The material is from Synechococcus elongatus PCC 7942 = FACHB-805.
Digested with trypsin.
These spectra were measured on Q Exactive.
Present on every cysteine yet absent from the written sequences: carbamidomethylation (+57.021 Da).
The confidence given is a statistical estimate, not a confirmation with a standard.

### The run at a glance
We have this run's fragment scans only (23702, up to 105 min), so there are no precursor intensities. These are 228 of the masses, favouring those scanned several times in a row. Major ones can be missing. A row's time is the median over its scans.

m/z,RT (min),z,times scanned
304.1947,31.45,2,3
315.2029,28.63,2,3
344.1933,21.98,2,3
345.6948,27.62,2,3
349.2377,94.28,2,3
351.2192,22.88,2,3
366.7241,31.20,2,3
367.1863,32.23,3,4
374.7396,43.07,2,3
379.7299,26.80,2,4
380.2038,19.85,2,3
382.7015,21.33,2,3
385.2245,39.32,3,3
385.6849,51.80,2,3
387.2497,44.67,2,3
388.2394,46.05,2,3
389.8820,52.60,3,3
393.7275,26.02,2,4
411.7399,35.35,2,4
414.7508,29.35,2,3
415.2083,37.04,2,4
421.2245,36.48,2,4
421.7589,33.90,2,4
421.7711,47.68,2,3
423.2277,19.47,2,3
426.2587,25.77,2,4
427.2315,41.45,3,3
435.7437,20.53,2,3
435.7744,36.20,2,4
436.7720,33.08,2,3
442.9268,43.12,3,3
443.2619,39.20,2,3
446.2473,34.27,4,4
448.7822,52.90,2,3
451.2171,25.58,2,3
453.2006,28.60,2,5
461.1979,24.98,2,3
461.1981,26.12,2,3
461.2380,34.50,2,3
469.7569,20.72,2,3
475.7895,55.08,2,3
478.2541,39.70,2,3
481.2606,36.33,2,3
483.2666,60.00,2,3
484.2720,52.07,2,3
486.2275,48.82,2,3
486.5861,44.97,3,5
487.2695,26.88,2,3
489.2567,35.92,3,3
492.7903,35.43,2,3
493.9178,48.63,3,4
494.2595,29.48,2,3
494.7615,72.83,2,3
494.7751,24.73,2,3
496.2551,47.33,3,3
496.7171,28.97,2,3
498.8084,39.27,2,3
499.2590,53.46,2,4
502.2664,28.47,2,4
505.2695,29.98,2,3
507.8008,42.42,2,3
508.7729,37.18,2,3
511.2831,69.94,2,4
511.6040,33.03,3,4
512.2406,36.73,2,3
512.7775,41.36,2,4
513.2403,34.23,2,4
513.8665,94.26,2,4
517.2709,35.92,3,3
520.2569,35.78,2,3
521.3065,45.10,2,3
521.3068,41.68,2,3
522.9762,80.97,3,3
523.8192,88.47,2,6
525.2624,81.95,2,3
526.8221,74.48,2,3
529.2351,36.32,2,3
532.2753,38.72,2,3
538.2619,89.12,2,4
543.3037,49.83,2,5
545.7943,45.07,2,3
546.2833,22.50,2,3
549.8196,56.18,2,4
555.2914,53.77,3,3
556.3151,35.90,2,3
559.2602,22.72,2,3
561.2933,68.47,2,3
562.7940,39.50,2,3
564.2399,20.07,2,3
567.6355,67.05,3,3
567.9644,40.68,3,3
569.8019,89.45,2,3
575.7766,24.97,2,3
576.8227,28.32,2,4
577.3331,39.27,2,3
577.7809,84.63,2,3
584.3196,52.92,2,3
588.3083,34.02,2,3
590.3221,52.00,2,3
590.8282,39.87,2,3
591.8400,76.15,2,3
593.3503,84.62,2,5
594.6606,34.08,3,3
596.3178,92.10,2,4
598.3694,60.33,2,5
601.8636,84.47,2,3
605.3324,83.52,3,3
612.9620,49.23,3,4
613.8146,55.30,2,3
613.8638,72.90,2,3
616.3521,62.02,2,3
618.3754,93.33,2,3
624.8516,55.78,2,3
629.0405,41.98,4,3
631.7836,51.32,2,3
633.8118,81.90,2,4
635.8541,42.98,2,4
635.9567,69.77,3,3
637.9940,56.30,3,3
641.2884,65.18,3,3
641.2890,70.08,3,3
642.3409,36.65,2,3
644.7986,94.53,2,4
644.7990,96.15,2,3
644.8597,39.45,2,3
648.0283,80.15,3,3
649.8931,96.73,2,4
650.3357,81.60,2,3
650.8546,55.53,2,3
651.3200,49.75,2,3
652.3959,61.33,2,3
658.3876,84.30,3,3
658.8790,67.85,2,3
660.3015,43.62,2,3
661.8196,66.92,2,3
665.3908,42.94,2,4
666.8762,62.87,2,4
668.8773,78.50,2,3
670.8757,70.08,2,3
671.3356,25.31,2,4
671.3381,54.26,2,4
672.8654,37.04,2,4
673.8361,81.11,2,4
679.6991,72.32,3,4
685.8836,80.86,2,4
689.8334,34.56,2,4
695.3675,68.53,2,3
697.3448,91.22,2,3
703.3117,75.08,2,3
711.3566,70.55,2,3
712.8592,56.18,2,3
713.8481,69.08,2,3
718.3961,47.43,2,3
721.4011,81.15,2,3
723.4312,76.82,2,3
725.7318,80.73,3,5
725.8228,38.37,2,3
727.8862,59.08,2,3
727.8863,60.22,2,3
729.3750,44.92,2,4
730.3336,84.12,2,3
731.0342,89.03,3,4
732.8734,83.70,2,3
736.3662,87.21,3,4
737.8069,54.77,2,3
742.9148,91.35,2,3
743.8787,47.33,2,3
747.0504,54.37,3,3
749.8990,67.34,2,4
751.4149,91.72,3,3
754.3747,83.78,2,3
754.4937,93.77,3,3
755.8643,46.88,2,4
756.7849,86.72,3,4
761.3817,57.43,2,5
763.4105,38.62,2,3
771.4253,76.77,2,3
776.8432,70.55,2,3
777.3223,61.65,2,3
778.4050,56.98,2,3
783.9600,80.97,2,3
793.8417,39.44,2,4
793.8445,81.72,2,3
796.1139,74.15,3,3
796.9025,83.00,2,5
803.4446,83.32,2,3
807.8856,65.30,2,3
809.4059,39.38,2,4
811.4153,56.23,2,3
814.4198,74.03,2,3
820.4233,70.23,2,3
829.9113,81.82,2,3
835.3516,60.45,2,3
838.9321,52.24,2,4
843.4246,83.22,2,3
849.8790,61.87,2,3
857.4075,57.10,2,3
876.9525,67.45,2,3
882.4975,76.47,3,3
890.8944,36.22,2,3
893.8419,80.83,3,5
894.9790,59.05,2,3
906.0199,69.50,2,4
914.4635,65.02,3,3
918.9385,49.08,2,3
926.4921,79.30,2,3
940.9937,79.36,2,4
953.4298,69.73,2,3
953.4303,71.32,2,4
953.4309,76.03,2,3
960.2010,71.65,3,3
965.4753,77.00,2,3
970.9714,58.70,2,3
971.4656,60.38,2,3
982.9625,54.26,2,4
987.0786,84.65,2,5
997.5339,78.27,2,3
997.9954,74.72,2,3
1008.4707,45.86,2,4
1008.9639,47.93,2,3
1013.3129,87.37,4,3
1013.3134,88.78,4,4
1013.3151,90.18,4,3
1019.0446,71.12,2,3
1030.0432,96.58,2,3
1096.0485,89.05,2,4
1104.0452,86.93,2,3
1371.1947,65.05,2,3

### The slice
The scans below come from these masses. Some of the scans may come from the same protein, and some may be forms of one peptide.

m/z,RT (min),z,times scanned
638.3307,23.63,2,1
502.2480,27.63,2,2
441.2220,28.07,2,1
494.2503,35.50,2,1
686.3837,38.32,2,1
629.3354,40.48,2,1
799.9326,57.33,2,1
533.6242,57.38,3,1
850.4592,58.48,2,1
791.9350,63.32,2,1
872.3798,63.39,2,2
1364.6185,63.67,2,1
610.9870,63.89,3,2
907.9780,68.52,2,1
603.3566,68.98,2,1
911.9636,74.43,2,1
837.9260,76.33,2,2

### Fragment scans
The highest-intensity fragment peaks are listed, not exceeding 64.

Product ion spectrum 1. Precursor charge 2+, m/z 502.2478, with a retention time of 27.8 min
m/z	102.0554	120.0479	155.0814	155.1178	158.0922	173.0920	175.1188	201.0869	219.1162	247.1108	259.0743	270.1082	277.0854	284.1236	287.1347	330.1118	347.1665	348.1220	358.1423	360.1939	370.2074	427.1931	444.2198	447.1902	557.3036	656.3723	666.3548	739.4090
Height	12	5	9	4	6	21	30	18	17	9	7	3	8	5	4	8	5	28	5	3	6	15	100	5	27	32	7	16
Rank 1: AEM[Oxidation]VIPGDR, probability 0.99
Fragment ions: immonium E at 102.0554, internal PG at 155.0814, y1-NH3 at 158.0922, a2 at 173.0920, y1 at 175.1188, b2 at 201.0869, internal M[Oxidation]V-CO at 219.1162, internal M[Oxidation]V at 247.1108, internal EM[Oxidation]-H2O at 259.0743, internal PGD at 270.1082, internal EM[Oxidation] at 277.0854, b3-CH4SO at 284.1236, b3-H2O at 330.1118, y3 at 347.1665, b3 at 348.1220, internal M[Oxidation]VI at 360.1939, y4-NH3 at 427.1931, y4 at 444.2198, b4 at 447.1902, y5 at 557.3036, y6 at 656.3723, y7-CH4SO at 739.4090

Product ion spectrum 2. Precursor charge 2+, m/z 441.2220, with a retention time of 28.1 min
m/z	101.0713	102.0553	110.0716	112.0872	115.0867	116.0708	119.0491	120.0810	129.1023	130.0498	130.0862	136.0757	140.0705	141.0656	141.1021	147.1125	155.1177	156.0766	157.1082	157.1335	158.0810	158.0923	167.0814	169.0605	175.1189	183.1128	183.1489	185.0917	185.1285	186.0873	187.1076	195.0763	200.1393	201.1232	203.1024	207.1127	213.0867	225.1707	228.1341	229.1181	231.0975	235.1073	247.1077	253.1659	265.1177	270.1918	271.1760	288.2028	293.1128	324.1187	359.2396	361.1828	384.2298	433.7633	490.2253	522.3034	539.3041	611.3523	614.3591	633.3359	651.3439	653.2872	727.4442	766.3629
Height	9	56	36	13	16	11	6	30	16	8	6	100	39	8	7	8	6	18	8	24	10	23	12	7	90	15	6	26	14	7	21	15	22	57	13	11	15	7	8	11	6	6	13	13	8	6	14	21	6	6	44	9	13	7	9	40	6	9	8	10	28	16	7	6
Rank 1: ETEYALR, probability 0.99
Fragment ions: a1 at 102.0553, immonium R-NH3 at 112.0872, immonium Y at 136.0757, y1-H2O at 157.1082, internal AL-CO at 157.1335, y1-NH3 at 158.0923, y1 at 175.1189, internal AL at 185.1285, a2 at 203.1024, internal YA-CO at 207.1127, b2-H2O at 213.0867, b2 at 231.0975, internal YA at 235.1073, internal EY-CO at 265.1177, y2-H2O at 270.1918, y2-NH3 at 271.1760, y2 at 288.2028, internal EY at 293.1128, y3 at 359.2396, y4 at 522.3034, y5-H2O at 633.3359, y5 at 651.3439

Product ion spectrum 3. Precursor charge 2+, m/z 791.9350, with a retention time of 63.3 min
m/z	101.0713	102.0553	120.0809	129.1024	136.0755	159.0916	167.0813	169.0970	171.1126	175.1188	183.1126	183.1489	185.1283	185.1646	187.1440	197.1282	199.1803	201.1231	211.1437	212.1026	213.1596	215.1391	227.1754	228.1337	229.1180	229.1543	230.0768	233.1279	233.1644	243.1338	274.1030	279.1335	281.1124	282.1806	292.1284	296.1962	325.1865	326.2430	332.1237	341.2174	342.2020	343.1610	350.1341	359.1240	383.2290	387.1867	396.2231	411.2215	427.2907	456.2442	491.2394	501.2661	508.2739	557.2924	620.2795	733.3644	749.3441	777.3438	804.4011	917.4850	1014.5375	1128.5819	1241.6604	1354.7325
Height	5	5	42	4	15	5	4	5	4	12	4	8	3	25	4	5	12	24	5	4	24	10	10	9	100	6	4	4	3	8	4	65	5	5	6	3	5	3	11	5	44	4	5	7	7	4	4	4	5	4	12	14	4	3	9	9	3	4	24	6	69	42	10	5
Rank 1: VELINPIAIEQGMR, probability 0.99
Fragment ions: immonium Q at 101.0713, immonium E at 102.0553, y1 at 175.1188, internal PI-CO at 183.1489, internal IA at 185.1283, internal LI-CO at 199.1803, a2 at 201.1231, internal PI at 211.1437, internal NP at 212.1026, internal EL-CO at 215.1391, internal LI at 227.1754, internal IN at 228.1337, b2 at 229.1180, internal EL at 243.1338, internal PIA at 282.1806, internal INP at 325.1865, internal LIN at 341.2174, b3 at 342.2020, internal NPIA at 396.2231, y4 at 491.2394, y5 at 620.2795, y6 at 733.3644, y7 at 804.4011, y8 at 917.4850, y9 at 1014.5375, y10 at 1128.5819, y11 at 1241.6604

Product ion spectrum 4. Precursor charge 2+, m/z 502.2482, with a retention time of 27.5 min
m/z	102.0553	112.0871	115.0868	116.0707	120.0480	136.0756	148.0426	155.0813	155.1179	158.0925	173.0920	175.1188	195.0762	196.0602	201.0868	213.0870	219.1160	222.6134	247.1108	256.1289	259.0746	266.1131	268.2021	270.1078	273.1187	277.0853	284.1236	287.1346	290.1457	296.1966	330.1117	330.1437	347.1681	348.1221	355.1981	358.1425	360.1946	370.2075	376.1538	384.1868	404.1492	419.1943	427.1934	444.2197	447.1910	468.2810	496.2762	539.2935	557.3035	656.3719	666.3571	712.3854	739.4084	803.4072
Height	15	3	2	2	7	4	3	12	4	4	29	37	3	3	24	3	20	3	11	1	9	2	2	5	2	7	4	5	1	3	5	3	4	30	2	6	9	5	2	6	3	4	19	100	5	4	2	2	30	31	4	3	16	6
Same precursor as scan 1 and at about the same time. Shared peaks include scan 1's b2, b3, b4, y1, y3, y4, y5 and y6.
Rank 1: AEM[Oxidation]VIPGDR, probability 0.99
Fragment ions: immonium E at 102.0553, immonium R-NH3 at 112.0871, internal PG at 155.0813, y1-NH3 at 158.0925, a2 at 173.0920, y1 at 175.1188, b2 at 201.0868, internal M[Oxidation]V-CO at 219.1160, y4²⁺ at 222.6134, internal M[Oxidation]V at 247.1108, internal EM[Oxidation]-H2O at 259.0746, internal PGD at 270.1078, y2-NH3 at 273.1187, internal EM[Oxidation] at 277.0853, b3-CH4SO at 284.1236, y2 at 290.1457, b3-H2O at 330.1117, y3-NH3 at 330.1437, y3 at 347.1681, b3 at 348.1221, internal EM[Oxidation]V-H2O at 358.1425, internal M[Oxidation]VI at 360.1946, internal EM[Oxidation]V at 376.1538, a4 at 419.1943, y4-NH3 at 427.1934, y4 at 444.2197, b4 at 447.1910, b5-CH4SO at 496.2762, y5-H2O at 539.2935, y5 at 557.3035, y6 at 656.3719, y7-CH4SO at 739.4084, y7 at 803.4072

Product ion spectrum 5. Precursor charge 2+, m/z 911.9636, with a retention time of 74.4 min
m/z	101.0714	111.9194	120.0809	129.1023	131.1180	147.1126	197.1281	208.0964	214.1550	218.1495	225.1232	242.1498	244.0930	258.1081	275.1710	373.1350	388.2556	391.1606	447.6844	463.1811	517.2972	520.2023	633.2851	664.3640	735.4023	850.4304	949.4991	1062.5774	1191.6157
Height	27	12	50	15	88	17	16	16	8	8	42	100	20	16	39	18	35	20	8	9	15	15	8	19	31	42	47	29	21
Rank 1: not identified

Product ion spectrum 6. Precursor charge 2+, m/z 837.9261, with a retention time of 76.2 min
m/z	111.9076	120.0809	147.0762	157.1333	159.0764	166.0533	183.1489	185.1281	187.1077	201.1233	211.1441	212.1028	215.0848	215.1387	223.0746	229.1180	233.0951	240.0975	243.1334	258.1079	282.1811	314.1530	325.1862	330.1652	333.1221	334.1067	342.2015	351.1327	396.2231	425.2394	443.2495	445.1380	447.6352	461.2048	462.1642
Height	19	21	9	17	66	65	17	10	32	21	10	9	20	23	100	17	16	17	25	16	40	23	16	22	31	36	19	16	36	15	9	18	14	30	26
Rank 1: MTVELINPIAIEQGM[Oxidation], probability 0.90
Fragment ions: y2-CH4SO at 159.0764, y1 at 166.0533, b2-H2O at 215.0848, y2 at 223.0746, b2 at 233.0951, internal PIA at 282.1811, b3-H2O at 314.1530, internal INP at 325.1862, internal TVE at 330.1652, y3-H2O at 333.1221, y3-NH3 at 334.1067, internal VEL at 342.2015, y3 at 351.1327, internal NPIA at 396.2231, internal TVEL at 443.2495, b4 at 461.2048, y4-H2O at 462.1642

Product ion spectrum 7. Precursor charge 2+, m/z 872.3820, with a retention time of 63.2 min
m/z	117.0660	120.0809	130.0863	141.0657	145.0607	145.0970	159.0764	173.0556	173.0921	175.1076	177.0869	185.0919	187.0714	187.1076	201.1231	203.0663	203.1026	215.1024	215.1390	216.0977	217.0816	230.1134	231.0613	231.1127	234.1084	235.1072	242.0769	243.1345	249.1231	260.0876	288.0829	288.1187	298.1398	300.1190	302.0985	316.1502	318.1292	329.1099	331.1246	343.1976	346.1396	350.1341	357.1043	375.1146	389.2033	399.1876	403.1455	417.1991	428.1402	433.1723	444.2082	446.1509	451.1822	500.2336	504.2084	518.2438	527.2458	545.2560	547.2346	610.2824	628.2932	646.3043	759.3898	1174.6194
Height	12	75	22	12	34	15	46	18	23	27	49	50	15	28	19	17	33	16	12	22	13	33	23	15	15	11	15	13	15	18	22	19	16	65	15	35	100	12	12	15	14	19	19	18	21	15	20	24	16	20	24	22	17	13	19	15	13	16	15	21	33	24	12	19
Rank 1: TTDVTGAISDFTADDGSA, probability 0.90
Fragment ions: internal GS-CO at 117.0660, immonium F at 120.0809, internal GS at 145.0607, internal TA-CO at 145.0970, y2-H2O at 159.0764, internal DG at 173.0556, internal TA at 173.0921, a2 at 175.1076, y2 at 177.0869, b2-H2O at 185.0919, internal AD at 187.0714, internal DV-CO at 187.1076, internal VT at 201.1231, internal SD at 203.0663, b2 at 203.1026, internal DV at 215.1024, y3-H2O at 216.0977, internal TD at 217.0816, internal TGA at 230.1134, internal DD at 231.0613, internal FT-H2O at 231.1127, y3 at 234.1084, internal DGS-H2O at 242.0769, internal FT at 249.1231, internal DGS at 260.0876, internal DDG at 288.0829, internal TAD at 288.1187, internal TDV-H2O at 298.1398, b3-H2O at 300.1190, internal ADD at 302.0985, internal TDV at 316.1502, b3 at 318.1292, y4-H2O at 331.1246, internal TGAI at 343.1976, internal SDF at 350.1341, internal DDGS at 375.1146, a4 at 389.2033, b4-H2O at 399.1876, internal TADD at 403.1455, b4 at 417.1991, y5-H2O at 446.1509, internal SDFT at 451.1822, b5-H2O at 500.2336, b5 at 518.2438, b7-H2O at 628.2932, b7 at 646.3043, b8 at 759.3898

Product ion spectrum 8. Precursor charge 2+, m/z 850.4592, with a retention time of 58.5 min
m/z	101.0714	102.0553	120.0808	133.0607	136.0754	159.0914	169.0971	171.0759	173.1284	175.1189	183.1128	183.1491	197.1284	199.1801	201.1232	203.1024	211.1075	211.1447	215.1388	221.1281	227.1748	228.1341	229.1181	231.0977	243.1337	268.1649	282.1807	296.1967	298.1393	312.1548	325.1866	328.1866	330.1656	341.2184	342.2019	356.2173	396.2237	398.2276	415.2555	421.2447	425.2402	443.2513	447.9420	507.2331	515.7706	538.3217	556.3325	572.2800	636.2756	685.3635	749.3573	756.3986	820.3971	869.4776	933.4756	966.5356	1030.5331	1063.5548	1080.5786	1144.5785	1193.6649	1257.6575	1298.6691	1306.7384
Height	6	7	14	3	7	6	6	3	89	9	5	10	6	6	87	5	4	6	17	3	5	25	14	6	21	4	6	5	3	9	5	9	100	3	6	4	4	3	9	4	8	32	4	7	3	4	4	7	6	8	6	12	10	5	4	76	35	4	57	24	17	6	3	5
Rank 1: TVELINPIAIEQGM[Oxidation]R, probability 0.99
Fragment ions: immonium Q at 101.0714, immonium E at 102.0553, a2 at 173.1284, y1 at 175.1189, b2-H2O at 183.1128, internal PI-CO at 183.1491, internal LI-CO at 199.1801, b2 at 201.1232, internal VE-H2O at 211.1075, internal PI at 211.1447, internal EL-CO at 215.1388, internal LI at 227.1748, internal IN at 228.1341, internal VE at 229.1181, internal EL at 243.1337, internal PIA at 282.1807, b3-H2O at 312.1548, internal INP at 325.1866, b3 at 330.1656, internal LIN at 341.2184, internal VEL at 342.2019, internal ELI at 356.2173, internal NPIA at 396.2237, a4 at 415.2555, b4-H2O at 425.2402, b4 at 443.2513, y4 at 507.2331, y9²⁺ at 515.7706, b5-H2O at 538.3217, b5 at 556.3325, y5-CH4SO at 572.2800, y5 at 636.2756, y6-CH4SO at 685.3635, y6 at 749.3573, y7-CH4SO at 756.3986, y7 at 820.3971, y8-CH4SO at 869.4776, y8 at 933.4756, y9-CH4SO at 966.5356, y9 at 1030.5331, y10-CH4SO at 1080.5786, y10 at 1144.5785, b11 at 1193.6649, y11 at 1257.6575, y12-CH4SO at 1306.7384

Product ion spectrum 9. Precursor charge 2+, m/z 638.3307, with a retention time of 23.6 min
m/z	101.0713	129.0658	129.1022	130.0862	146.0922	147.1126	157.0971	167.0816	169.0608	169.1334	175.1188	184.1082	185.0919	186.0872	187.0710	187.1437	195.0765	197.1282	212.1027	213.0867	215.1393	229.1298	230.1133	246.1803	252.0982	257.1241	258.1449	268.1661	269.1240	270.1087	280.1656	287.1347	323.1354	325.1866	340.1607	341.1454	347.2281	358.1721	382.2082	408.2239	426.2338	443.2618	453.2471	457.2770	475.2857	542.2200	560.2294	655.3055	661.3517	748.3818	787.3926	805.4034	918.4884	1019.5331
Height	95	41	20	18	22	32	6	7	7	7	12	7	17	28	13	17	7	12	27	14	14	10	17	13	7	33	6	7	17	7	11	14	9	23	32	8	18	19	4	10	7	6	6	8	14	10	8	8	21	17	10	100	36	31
Rank 1: AGQTLGSGEQTVK, probability 0.99
Fragment ions: a2 at 101.0713, b2 at 129.0658, y1-H2O at 129.1022, y1-NH3 at 130.0862, y1 at 147.1126, internal GE-H2O at 169.0608, internal GQ at 186.0872, internal GE at 187.0710, internal TL-CO at 187.1437, internal TL-H2O at 197.1282, internal QT-H2O at 212.1027, internal TL at 215.1393, a3 at 229.1298, internal QT at 230.1133, y2 at 246.1803, b3 at 257.1241, internal LGS at 258.1449, internal GQT-H2O at 269.1240, internal GQT at 287.1347, b4-H2O at 340.1607, b4-NH3 at 341.1454, y3 at 347.2281, b4 at 358.1721, b5-H2O at 453.2471, y4-H2O at 457.2770, y4 at 475.2857, b8-NH3 at 655.3055, y6 at 661.3517, y7 at 748.3818, y8-H2O at 787.3926, y8 at 805.4034, y9 at 918.4884, y10 at 1019.5331

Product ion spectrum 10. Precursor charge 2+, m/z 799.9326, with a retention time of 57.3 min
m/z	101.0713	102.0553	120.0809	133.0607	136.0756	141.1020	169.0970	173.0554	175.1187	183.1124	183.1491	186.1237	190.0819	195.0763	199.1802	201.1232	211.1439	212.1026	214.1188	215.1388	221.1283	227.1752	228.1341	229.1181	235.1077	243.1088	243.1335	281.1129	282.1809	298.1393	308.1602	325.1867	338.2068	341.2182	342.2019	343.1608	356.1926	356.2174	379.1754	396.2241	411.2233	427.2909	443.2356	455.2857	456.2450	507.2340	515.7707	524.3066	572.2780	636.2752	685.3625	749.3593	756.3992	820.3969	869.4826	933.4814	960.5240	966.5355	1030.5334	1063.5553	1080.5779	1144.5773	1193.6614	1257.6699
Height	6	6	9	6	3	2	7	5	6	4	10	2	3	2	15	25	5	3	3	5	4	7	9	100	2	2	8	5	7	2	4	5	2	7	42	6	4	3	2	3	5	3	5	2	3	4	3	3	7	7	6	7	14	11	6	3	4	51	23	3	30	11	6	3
Relative to scan 3, this peptide measures about 16.00 Da heavier. Recurring here: scan 3's b2, b3 and y1. Shifted by that mass: scan 3's y4 to 507.2340, y5 to 636.2752, y6 to 749.3593, y7 to 820.3969, y8 to 933.4814.
Rank 1: VELINPIAIEQGM[Oxidation]R, probability 0.99
Fragment ions: immonium Q at 101.0713, immonium E at 102.0553, y1 at 175.1187, internal PI-CO at 183.1491, internal LI-CO at 199.1802, a2 at 201.1232, internal PI at 211.1439, internal NP at 212.1026, internal EL-CO at 215.1388, internal LI at 227.1752, internal IN at 228.1341, b2 at 229.1181, internal EL at 243.1335, internal PIA at 282.1809, internal INP at 325.1867, internal ELI-H2O at 338.2068, internal LIN at 341.2182, b3 at 342.2019, internal ELI at 356.2174, y3 at 379.1754, internal NPIA at 396.2241, a4 at 427.2909, y4-CH4SO at 443.2356, b4 at 455.2857, y4 at 507.2340, y9²⁺ at 515.7707, internal PIAIE at 524.3066, y5-CH4SO at 572.2780, y5 at 636.2752, y6-CH4SO at 685.3625, y6 at 749.3593, y7-CH4SO at 756.3992, y7 at 820.3969, y8-CH4SO at 869.4826, y8 at 933.4814, y9-CH4SO at 966.5355, y9 at 1030.5334, y10-CH4SO at 1080.5779, y10 at 1144.5773, y11-CH4SO at 1193.6614, y11 at 1257.6699

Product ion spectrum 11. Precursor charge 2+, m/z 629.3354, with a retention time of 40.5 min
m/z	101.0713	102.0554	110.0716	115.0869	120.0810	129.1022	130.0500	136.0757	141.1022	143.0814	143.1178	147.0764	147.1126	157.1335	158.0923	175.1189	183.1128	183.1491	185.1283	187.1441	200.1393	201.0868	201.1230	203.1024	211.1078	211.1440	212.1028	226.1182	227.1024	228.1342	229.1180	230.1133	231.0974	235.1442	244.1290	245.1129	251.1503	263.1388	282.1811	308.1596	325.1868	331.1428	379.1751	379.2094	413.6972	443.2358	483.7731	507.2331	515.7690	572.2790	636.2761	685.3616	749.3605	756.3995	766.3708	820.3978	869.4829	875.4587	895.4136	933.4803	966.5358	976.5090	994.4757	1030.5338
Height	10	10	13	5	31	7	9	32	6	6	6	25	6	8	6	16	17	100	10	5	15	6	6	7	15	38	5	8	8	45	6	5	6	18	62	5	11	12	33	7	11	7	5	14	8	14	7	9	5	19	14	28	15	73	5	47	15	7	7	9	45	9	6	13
Compared with scan 10, this peptide measures about 341.19 Da lighter. Shared peaks include scan 10's y3, y4, y5, y6, y7, y8, y9 and y9²⁺.
Rank 1: INPIAIEQGM[Oxidation]R, probability 0.99
Fragment ions: immonium Q at 101.0713, immonium E at 102.0554, y1-NH3 at 158.0923, y1 at 175.1189, a2 at 200.1393, b2-NH3 at 211.1078, b2 at 228.1342, internal PIA at 282.1811, b3-NH3 at 308.1596, b3 at 325.1868, y3 at 379.1751, y4-CH4SO at 443.2358, y9-CH4SO²⁺ at 483.7731, y4 at 507.2331, y9²⁺ at 515.7690, y5-CH4SO at 572.2790, y5 at 636.2761, y6-CH4SO at 685.3616, y6 at 749.3605, y7-CH4SO at 756.3995, y7 at 820.3978, y8-CH4SO at 869.4829, y8 at 933.4803, y9-CH4SO at 966.5358, y9 at 1030.5338

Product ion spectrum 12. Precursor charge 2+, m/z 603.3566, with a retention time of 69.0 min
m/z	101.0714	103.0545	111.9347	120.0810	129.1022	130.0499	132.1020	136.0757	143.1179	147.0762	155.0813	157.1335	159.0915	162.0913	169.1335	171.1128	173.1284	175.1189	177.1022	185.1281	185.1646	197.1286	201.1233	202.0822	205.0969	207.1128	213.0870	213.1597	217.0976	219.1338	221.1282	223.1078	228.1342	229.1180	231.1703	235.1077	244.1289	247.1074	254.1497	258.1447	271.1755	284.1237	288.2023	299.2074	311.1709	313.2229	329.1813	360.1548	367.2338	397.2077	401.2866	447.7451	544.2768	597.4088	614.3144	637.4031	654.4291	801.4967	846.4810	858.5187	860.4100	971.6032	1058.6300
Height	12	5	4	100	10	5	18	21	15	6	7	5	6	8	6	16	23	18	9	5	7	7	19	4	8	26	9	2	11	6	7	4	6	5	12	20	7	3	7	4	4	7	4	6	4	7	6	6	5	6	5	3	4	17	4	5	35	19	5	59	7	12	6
Rank 1: FSIGFGPVLLR, probability 0.50 or FSIGFGPVILR, probability 0.50
Mass alone cannot separate the I and L versions.
Fragment ions (top candidate): immonium F at 120.0810, internal IG-CO at 143.1179, internal GP at 155.0813, internal PV-CO at 169.1335, internal IG at 171.1128, internal SI-CO at 173.1284, y1 at 175.1189, internal GF-CO at 177.1022, internal VL-CO at 185.1646, internal PV at 197.1286, internal SI at 201.1233, internal GF at 205.0969, a2 at 207.1128, internal VL at 213.1597, b2-H2O at 217.0976, b2 at 235.1077, internal GPV at 254.1497, internal SIG at 258.1447, y2-NH3 at 271.1755, y2 at 288.2023, y5²⁺ at 299.2074, internal GPVL at 367.2338, y3 at 401.2866, y5 at 597.4088, y6-NH3 at 637.4031, y6 at 654.4291, y7 at 801.4967, y8 at 858.5187, y9 at 971.6032, y10 at 1058.6300

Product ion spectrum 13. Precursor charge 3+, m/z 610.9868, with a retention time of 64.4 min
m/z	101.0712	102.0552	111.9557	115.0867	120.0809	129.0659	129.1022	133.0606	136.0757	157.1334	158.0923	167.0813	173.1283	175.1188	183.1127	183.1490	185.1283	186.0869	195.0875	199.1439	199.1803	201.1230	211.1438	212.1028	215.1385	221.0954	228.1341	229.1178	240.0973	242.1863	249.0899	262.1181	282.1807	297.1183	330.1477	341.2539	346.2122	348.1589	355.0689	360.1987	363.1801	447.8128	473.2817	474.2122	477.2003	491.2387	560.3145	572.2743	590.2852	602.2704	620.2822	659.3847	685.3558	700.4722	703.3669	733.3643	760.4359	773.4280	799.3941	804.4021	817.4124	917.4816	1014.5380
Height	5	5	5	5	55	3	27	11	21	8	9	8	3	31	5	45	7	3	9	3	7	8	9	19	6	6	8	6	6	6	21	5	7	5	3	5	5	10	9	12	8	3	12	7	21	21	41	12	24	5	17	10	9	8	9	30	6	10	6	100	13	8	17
Compared with scan 3, the neutral mass is about 248.08 Da heavier. Shared peaks include scan 3's y1, y4, y5, y6, y7, y8 and y9. Shifted by that mass: that scan's b2 to 477.2003 (b4 here), b3 to 590.2852 (b5 here).
Rank 1: M[Oxidation]TVELINPIAIEQGMR, probability 0.99
Fragment ions: immonium Q at 101.0712, immonium E at 102.0552, internal IA-CO at 157.1334, y1-NH3 at 158.0923, internal TV-CO at 173.1283, y1 at 175.1188, internal TV-H2O at 183.1127, internal PI-CO at 183.1490, internal IA at 185.1283, internal QG at 186.0869, internal TV at 201.1230, internal PI at 211.1438, internal NP at 212.1028, a2 at 221.0954, internal IN at 228.1341, internal VE at 229.1178, b2 at 249.0899, internal PIA at 282.1807, b3-H2O at 330.1477, b3 at 348.1589, y3 at 363.1801, y4-NH3 at 474.2122, b4 at 477.2003, y4 at 491.2387, b5-H2O at 572.2743, b5 at 590.2852, y5-H2O at 602.2704, y5 at 620.2822, b6-H2O at 685.3558, b6 at 703.3669, y6 at 733.3643, b7-H2O at 799.3941, y7 at 804.4021, b7 at 817.4124, y8 at 917.4816, y9 at 1014.5380
Apparently also in the isolation window: LKVVFLPNFNVSLGQR, 3+, precursor 611.03. Ions: b2 at 242.1863, b3 at 341.2539, y3 at 360.1987, y4 at 473.2817, y5 at 560.3145, y6 at 659.3847, b6 at 700.4722, y7 at 773.4280

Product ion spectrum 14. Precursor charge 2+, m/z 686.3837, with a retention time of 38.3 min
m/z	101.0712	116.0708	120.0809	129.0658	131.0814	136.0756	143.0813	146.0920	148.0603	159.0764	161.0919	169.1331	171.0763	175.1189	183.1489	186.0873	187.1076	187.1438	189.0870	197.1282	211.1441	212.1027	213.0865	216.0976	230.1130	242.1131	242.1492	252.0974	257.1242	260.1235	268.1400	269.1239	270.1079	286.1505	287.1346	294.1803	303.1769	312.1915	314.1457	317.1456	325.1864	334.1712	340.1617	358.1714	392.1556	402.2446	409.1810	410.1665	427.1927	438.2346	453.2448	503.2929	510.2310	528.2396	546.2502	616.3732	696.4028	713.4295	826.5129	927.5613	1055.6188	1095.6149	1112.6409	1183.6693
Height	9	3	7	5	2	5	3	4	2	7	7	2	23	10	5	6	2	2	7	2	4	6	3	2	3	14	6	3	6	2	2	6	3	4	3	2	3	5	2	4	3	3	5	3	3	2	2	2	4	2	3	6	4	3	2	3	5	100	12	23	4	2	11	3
Rank 1: TSAGQTIPITVQR, probability 0.99
Fragment ions: immonium Q at 101.0712, internal AG at 129.0658, internal SA-CO at 131.0814, internal SA at 159.0764, a2 at 161.0919, b2-H2O at 171.0763, y1 at 175.1189, internal IP-CO at 183.1489, internal GQ at 186.0873, b2 at 189.0870, internal IP at 211.1441, internal QT-H2O at 212.1027, internal SAG at 216.0976, internal QT at 230.1130, b3-H2O at 242.1131, internal AGQ at 257.1242, b3 at 260.1235, internal GQT-H2O at 269.1239, y2-NH3 at 286.1505, internal GQT at 287.1346, internal TIP-H2O at 294.1803, y2 at 303.1769, internal TIP at 312.1915, b4 at 317.1456, internal AGQT at 358.1714, y3 at 402.2446, b5-H2O at 427.1927, y4 at 503.2929, b6-H2O at 528.2396, b6 at 546.2502, y5 at 616.3732, y6-NH3 at 696.4028, y6 at 713.4295, y7 at 826.5129, y8 at 927.5613, y9 at 1055.6188, y10-NH3 at 1095.6149, y10 at 1112.6409, y11 at 1183.6693

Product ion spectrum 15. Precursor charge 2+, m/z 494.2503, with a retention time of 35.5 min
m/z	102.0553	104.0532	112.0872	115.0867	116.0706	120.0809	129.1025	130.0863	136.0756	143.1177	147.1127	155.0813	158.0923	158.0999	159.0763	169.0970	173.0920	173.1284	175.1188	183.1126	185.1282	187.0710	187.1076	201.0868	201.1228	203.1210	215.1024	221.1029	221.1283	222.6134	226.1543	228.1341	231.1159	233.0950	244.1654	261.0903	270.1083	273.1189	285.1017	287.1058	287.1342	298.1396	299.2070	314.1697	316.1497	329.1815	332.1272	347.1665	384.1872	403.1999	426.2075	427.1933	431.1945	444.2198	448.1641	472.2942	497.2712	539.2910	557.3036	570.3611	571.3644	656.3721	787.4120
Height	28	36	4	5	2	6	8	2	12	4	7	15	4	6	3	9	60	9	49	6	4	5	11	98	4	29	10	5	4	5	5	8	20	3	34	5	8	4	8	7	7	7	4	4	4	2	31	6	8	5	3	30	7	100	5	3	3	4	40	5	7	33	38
Against scan 1, this peptide measures about 16.00 Da lighter. Recurring here: that scan's b2, y1, y3, y4, y5 and y6. Moved by the same mass: scan 1's b3 to 332.1272, b4 to 431.1945.
Rank 1: AEMVIPGDR, probability 0.99
Fragment ions: immonium E at 102.0553, immonium M at 104.0532, immonium R-NH3 at 112.0872, internal PG at 155.0813, y1-NH3 at 158.0923, a2 at 173.0920, y1 at 175.1188, b2 at 201.0868, internal MV-CO at 203.1210, y4²⁺ at 222.6134, internal MV at 231.1159, internal EM-CO at 233.0950, internal EM at 261.0903, internal PGD at 270.1083, y2-NH3 at 273.1189, b3 at 332.1272, y3 at 347.1665, a4 at 403.1999, y4-H2O at 426.2075, y4-NH3 at 427.1933, b4 at 431.1945, y4 at 444.2198, y5-H2O at 539.2910, y5 at 557.3036, y6 at 656.3721, y7 at 787.4120

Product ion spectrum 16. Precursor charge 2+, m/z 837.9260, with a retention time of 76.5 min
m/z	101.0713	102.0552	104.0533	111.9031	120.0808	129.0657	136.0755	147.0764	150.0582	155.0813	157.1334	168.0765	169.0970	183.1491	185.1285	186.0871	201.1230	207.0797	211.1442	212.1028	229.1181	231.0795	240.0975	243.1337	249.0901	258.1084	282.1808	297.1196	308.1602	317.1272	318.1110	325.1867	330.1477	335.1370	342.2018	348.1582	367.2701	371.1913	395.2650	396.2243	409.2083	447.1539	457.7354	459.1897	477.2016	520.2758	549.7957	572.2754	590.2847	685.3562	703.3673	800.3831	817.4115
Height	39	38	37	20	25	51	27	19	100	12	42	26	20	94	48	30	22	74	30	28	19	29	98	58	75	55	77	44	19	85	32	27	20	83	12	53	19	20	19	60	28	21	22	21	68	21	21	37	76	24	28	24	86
Compared with scan 13, this peptide measures about 156.10 Da lighter. The peaks in common include scan 13's b2, b3, b4, b5, b6 and b7. Shifted by that mass: scan 13's y3 to 207.0797 (y2 here), y4 to 335.1370 (y3 here).
Rank 1: M[Oxidation]TVELINPIAIEQGM, probability 0.99
Fragment ions: immonium Q at 101.0713, immonium E at 102.0552, immonium M at 104.0533, y1 at 150.0582, internal IA-CO at 157.1334, internal PI-CO at 183.1491, internal IA at 185.1285, internal QG at 186.0871, internal TV at 201.1230, y2 at 207.0797, internal PI at 211.1442, internal NP at 212.1028, internal VE at 229.1181, b2-H2O at 231.0795, internal EQ-H2O at 240.0975, internal EL at 243.1337, b2 at 249.0901, internal EQ at 258.1084, internal PIA at 282.1808, y3-H2O at 317.1272, y3-NH3 at 318.1110, internal INP at 325.1867, b3-H2O at 330.1477, y3 at 335.1370, internal VEL at 342.2018, b3 at 348.1582, internal IEQ at 371.1913, internal PIAI at 395.2650, internal NPIA at 396.2243, y4-NH3 at 447.1539, b4-H2O at 459.1897, b4 at 477.2016, b5-H2O at 572.2754, b5 at 590.2847, b6-H2O at 685.3562, b6 at 703.3673, b7-NH3 at 800.3831, b7 at 817.4115

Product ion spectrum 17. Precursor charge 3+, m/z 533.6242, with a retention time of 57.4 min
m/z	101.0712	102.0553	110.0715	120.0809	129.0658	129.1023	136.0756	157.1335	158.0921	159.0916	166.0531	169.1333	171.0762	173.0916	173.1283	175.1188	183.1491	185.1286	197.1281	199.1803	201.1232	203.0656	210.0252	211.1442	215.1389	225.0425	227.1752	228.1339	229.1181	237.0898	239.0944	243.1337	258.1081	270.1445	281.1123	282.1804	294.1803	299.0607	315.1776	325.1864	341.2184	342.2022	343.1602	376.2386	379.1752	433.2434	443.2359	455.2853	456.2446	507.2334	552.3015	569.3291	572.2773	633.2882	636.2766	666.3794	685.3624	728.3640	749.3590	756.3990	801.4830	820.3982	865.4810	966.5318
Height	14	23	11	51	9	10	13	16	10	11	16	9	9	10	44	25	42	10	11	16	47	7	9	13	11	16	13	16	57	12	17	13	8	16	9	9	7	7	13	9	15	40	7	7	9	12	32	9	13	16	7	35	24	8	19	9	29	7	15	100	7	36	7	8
Same neutral mass as scan 10, in a different charge state and at about the same time. Recurring here: that scan's b3, b4, y1, y3, y4, y5, y6 and y7.
Rank 1: VELINPIAIEQGM[Oxidation]R, probability 0.99
Fragment ions: immonium Q at 101.0712, immonium E at 102.0553, y1-NH3 at 158.0921, y1 at 175.1188, a2 at 201.1232, b2 at 229.1181, internal PIA at 282.1804, y3-CH4SO at 315.1776, internal INP at 325.1864, internal LIN at 341.2184, b3 at 342.2022, y3 at 379.1752, y4-CH4SO at 443.2359, b4 at 455.2853, y4 at 507.2334, b5-NH3 at 552.3015, b5 at 569.3291, y5-CH4SO at 572.2773, y5 at 636.2766, b6 at 666.3794, y6-CH4SO at 685.3624, y6 at 749.3590, y7-CH4SO at 756.3990, y7 at 820.3982, y9-CH4SO at 966.5318

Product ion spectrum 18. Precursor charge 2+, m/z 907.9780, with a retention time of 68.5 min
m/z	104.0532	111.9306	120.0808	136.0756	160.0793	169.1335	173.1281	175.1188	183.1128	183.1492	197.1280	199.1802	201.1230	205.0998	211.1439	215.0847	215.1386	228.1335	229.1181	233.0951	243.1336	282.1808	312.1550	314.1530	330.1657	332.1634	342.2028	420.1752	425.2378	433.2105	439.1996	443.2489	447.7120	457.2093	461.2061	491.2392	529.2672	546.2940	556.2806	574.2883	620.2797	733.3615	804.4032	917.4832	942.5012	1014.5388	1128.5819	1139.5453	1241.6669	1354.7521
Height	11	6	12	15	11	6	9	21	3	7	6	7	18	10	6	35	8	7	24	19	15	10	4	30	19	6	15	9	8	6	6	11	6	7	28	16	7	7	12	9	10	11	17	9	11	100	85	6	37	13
Relative to scan 13, the neutral mass is about 16.00 Da lighter. The peaks in common include that scan's y1, y4, y5, y6, y7, y8 and y9. Shifted by that mass: scan 13's b2 to 233.0951, b3 to 332.1634, b4 to 461.2061, b5 to 574.2883.
Rank 1: MTVELINPIAIEQGMR, probability 0.99
Fragment ions: immonium M at 104.0532, internal TV-CO at 173.1281, y1 at 175.1188, internal TV-H2O at 183.1128, internal PI-CO at 183.1492, internal TV at 201.1230, a2 at 205.0998, internal PI at 211.1439, b2-H2O at 215.0847, internal EL-CO at 215.1386, internal IN at 228.1335, internal VE at 229.1181, b2 at 233.0951, internal EL at 243.1336, internal PIA at 282.1808, internal TVE-H2O at 312.1550, b3-H2O at 314.1530, internal TVE at 330.1657, b3 at 332.1634, internal VEL at 342.2028, a4 at 433.2105, internal TVEL at 443.2489, b4 at 461.2061, y4 at 491.2392, a5 at 546.2940, b5-H2O at 556.2806, b5 at 574.2883, y5 at 620.2797, y6 at 733.3615, y7 at 804.4032, y8 at 917.4832, y9 at 1014.5388, y10 at 1128.5819, y11 at 1241.6669, y12 at 1354.7521

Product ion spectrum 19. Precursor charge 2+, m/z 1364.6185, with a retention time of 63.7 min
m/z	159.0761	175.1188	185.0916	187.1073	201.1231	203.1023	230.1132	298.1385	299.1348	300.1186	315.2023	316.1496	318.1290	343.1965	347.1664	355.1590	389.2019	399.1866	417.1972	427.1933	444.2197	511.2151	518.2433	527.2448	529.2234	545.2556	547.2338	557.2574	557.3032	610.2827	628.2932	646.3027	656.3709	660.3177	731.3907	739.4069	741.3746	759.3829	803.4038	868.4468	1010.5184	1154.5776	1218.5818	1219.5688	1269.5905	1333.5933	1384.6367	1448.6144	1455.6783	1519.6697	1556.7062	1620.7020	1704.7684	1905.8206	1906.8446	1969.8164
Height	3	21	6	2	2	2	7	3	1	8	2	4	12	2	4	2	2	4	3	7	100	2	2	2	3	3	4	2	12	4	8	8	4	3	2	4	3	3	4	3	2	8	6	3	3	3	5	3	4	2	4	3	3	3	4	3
Relative to scan 4, this peptide measures about 1724.74 Da heavier. Recurring here: scan 4's y1, y3, y4, y5, y6 and y7.
Rank 1: TTDVTGAISDFTADDGSAAEM[Oxidation]VIPGDR, probability 0.99
Fragment ions: internal TG at 159.0761, y1 at 175.1188, b2-H2O at 185.0916, internal VT at 201.1231, b2 at 203.1023, internal TGA at 230.1132, internal TDV-H2O at 298.1385, b3-H2O at 300.1186, internal TDV at 316.1496, b3 at 318.1290, internal TGAI at 343.1965, y3 at 347.1664, a4 at 389.2019, b4-H2O at 399.1866, b4 at 417.1972, y4-NH3 at 427.1933, y4 at 444.2197, b5 at 518.2433, b6-H2O at 557.2574, y5 at 557.3032, b7-H2O at 628.2932, b7 at 646.3027, y6 at 656.3709, a8 at 731.3907, y7-CH4SO at 739.4069, b8-H2O at 741.3746, b8 at 759.3829, y7 at 803.4038, y8-CH4SO at 868.4468, y10-CH4SO at 1010.5184, y12-CH4SO at 1154.5776, y12 at 1218.5818, y13 at 1333.5933, y14-CH4SO at 1384.6367, y14 at 1448.6144, y15 at 1519.6697, y16-CH4SO at 1556.7062, y16 at 1620.7020, y19 at 1969.8164

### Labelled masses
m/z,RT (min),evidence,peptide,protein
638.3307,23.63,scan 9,AGQTLGSGEQTVK,Zinc metalloprotease (Q31R39)
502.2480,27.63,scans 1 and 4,AEM[Oxidation]VIPGDR,tuf
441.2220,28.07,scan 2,ETEYALR,Zinc metalloprotease (Q31R39)
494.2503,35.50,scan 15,AEMVIPGDR,tuf
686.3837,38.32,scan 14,TSAGQTIPITVQR,Zinc metalloprotease (Q31R39)
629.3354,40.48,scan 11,INPIAIEQGM[Oxidation]R,tuf
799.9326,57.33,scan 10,VELINPIAIEQGM[Oxidation]R,tuf
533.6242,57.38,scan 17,VELINPIAIEQGM[Oxidation]R,tuf
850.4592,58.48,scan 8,TVELINPIAIEQGM[Oxidation]R,tuf
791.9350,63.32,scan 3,VELINPIAIEQGMR,tuf
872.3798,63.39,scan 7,TTDVTGAISDFTADDGSA,tuf
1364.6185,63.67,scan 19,TTDVTGAISDFTADDGSAAEM[Oxidation]VIPGDR,tuf
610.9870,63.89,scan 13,M[Oxidation]TVELINPIAIEQGMR,tuf
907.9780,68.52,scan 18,MTVELINPIAIEQGMR,tuf
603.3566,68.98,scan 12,FSIGFGPVLLR (I or L uncertain),Zinc metalloprotease (Q31R39)
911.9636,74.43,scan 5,no label,-
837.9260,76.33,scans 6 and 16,M[Oxidation]TVELINPIAIEQGM,tuf

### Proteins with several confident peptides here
- Scans 1, 3, 4, 6, 7, 8, 10, 11, 13, 15, 16, 17, 18 and 19: 8 peptides of Elongation factor Tu (tuf, P33171). These scans cover residues 345-371 and 374-389 of its 409 residues.
- Scans 2, 9, 12 and 14: 4 peptides of Zinc metalloprotease (Synpcc7942_0448, Q31R39). These scans cover residues 35-45, 50-56, 156-168 and 176-188 of its 364 residues.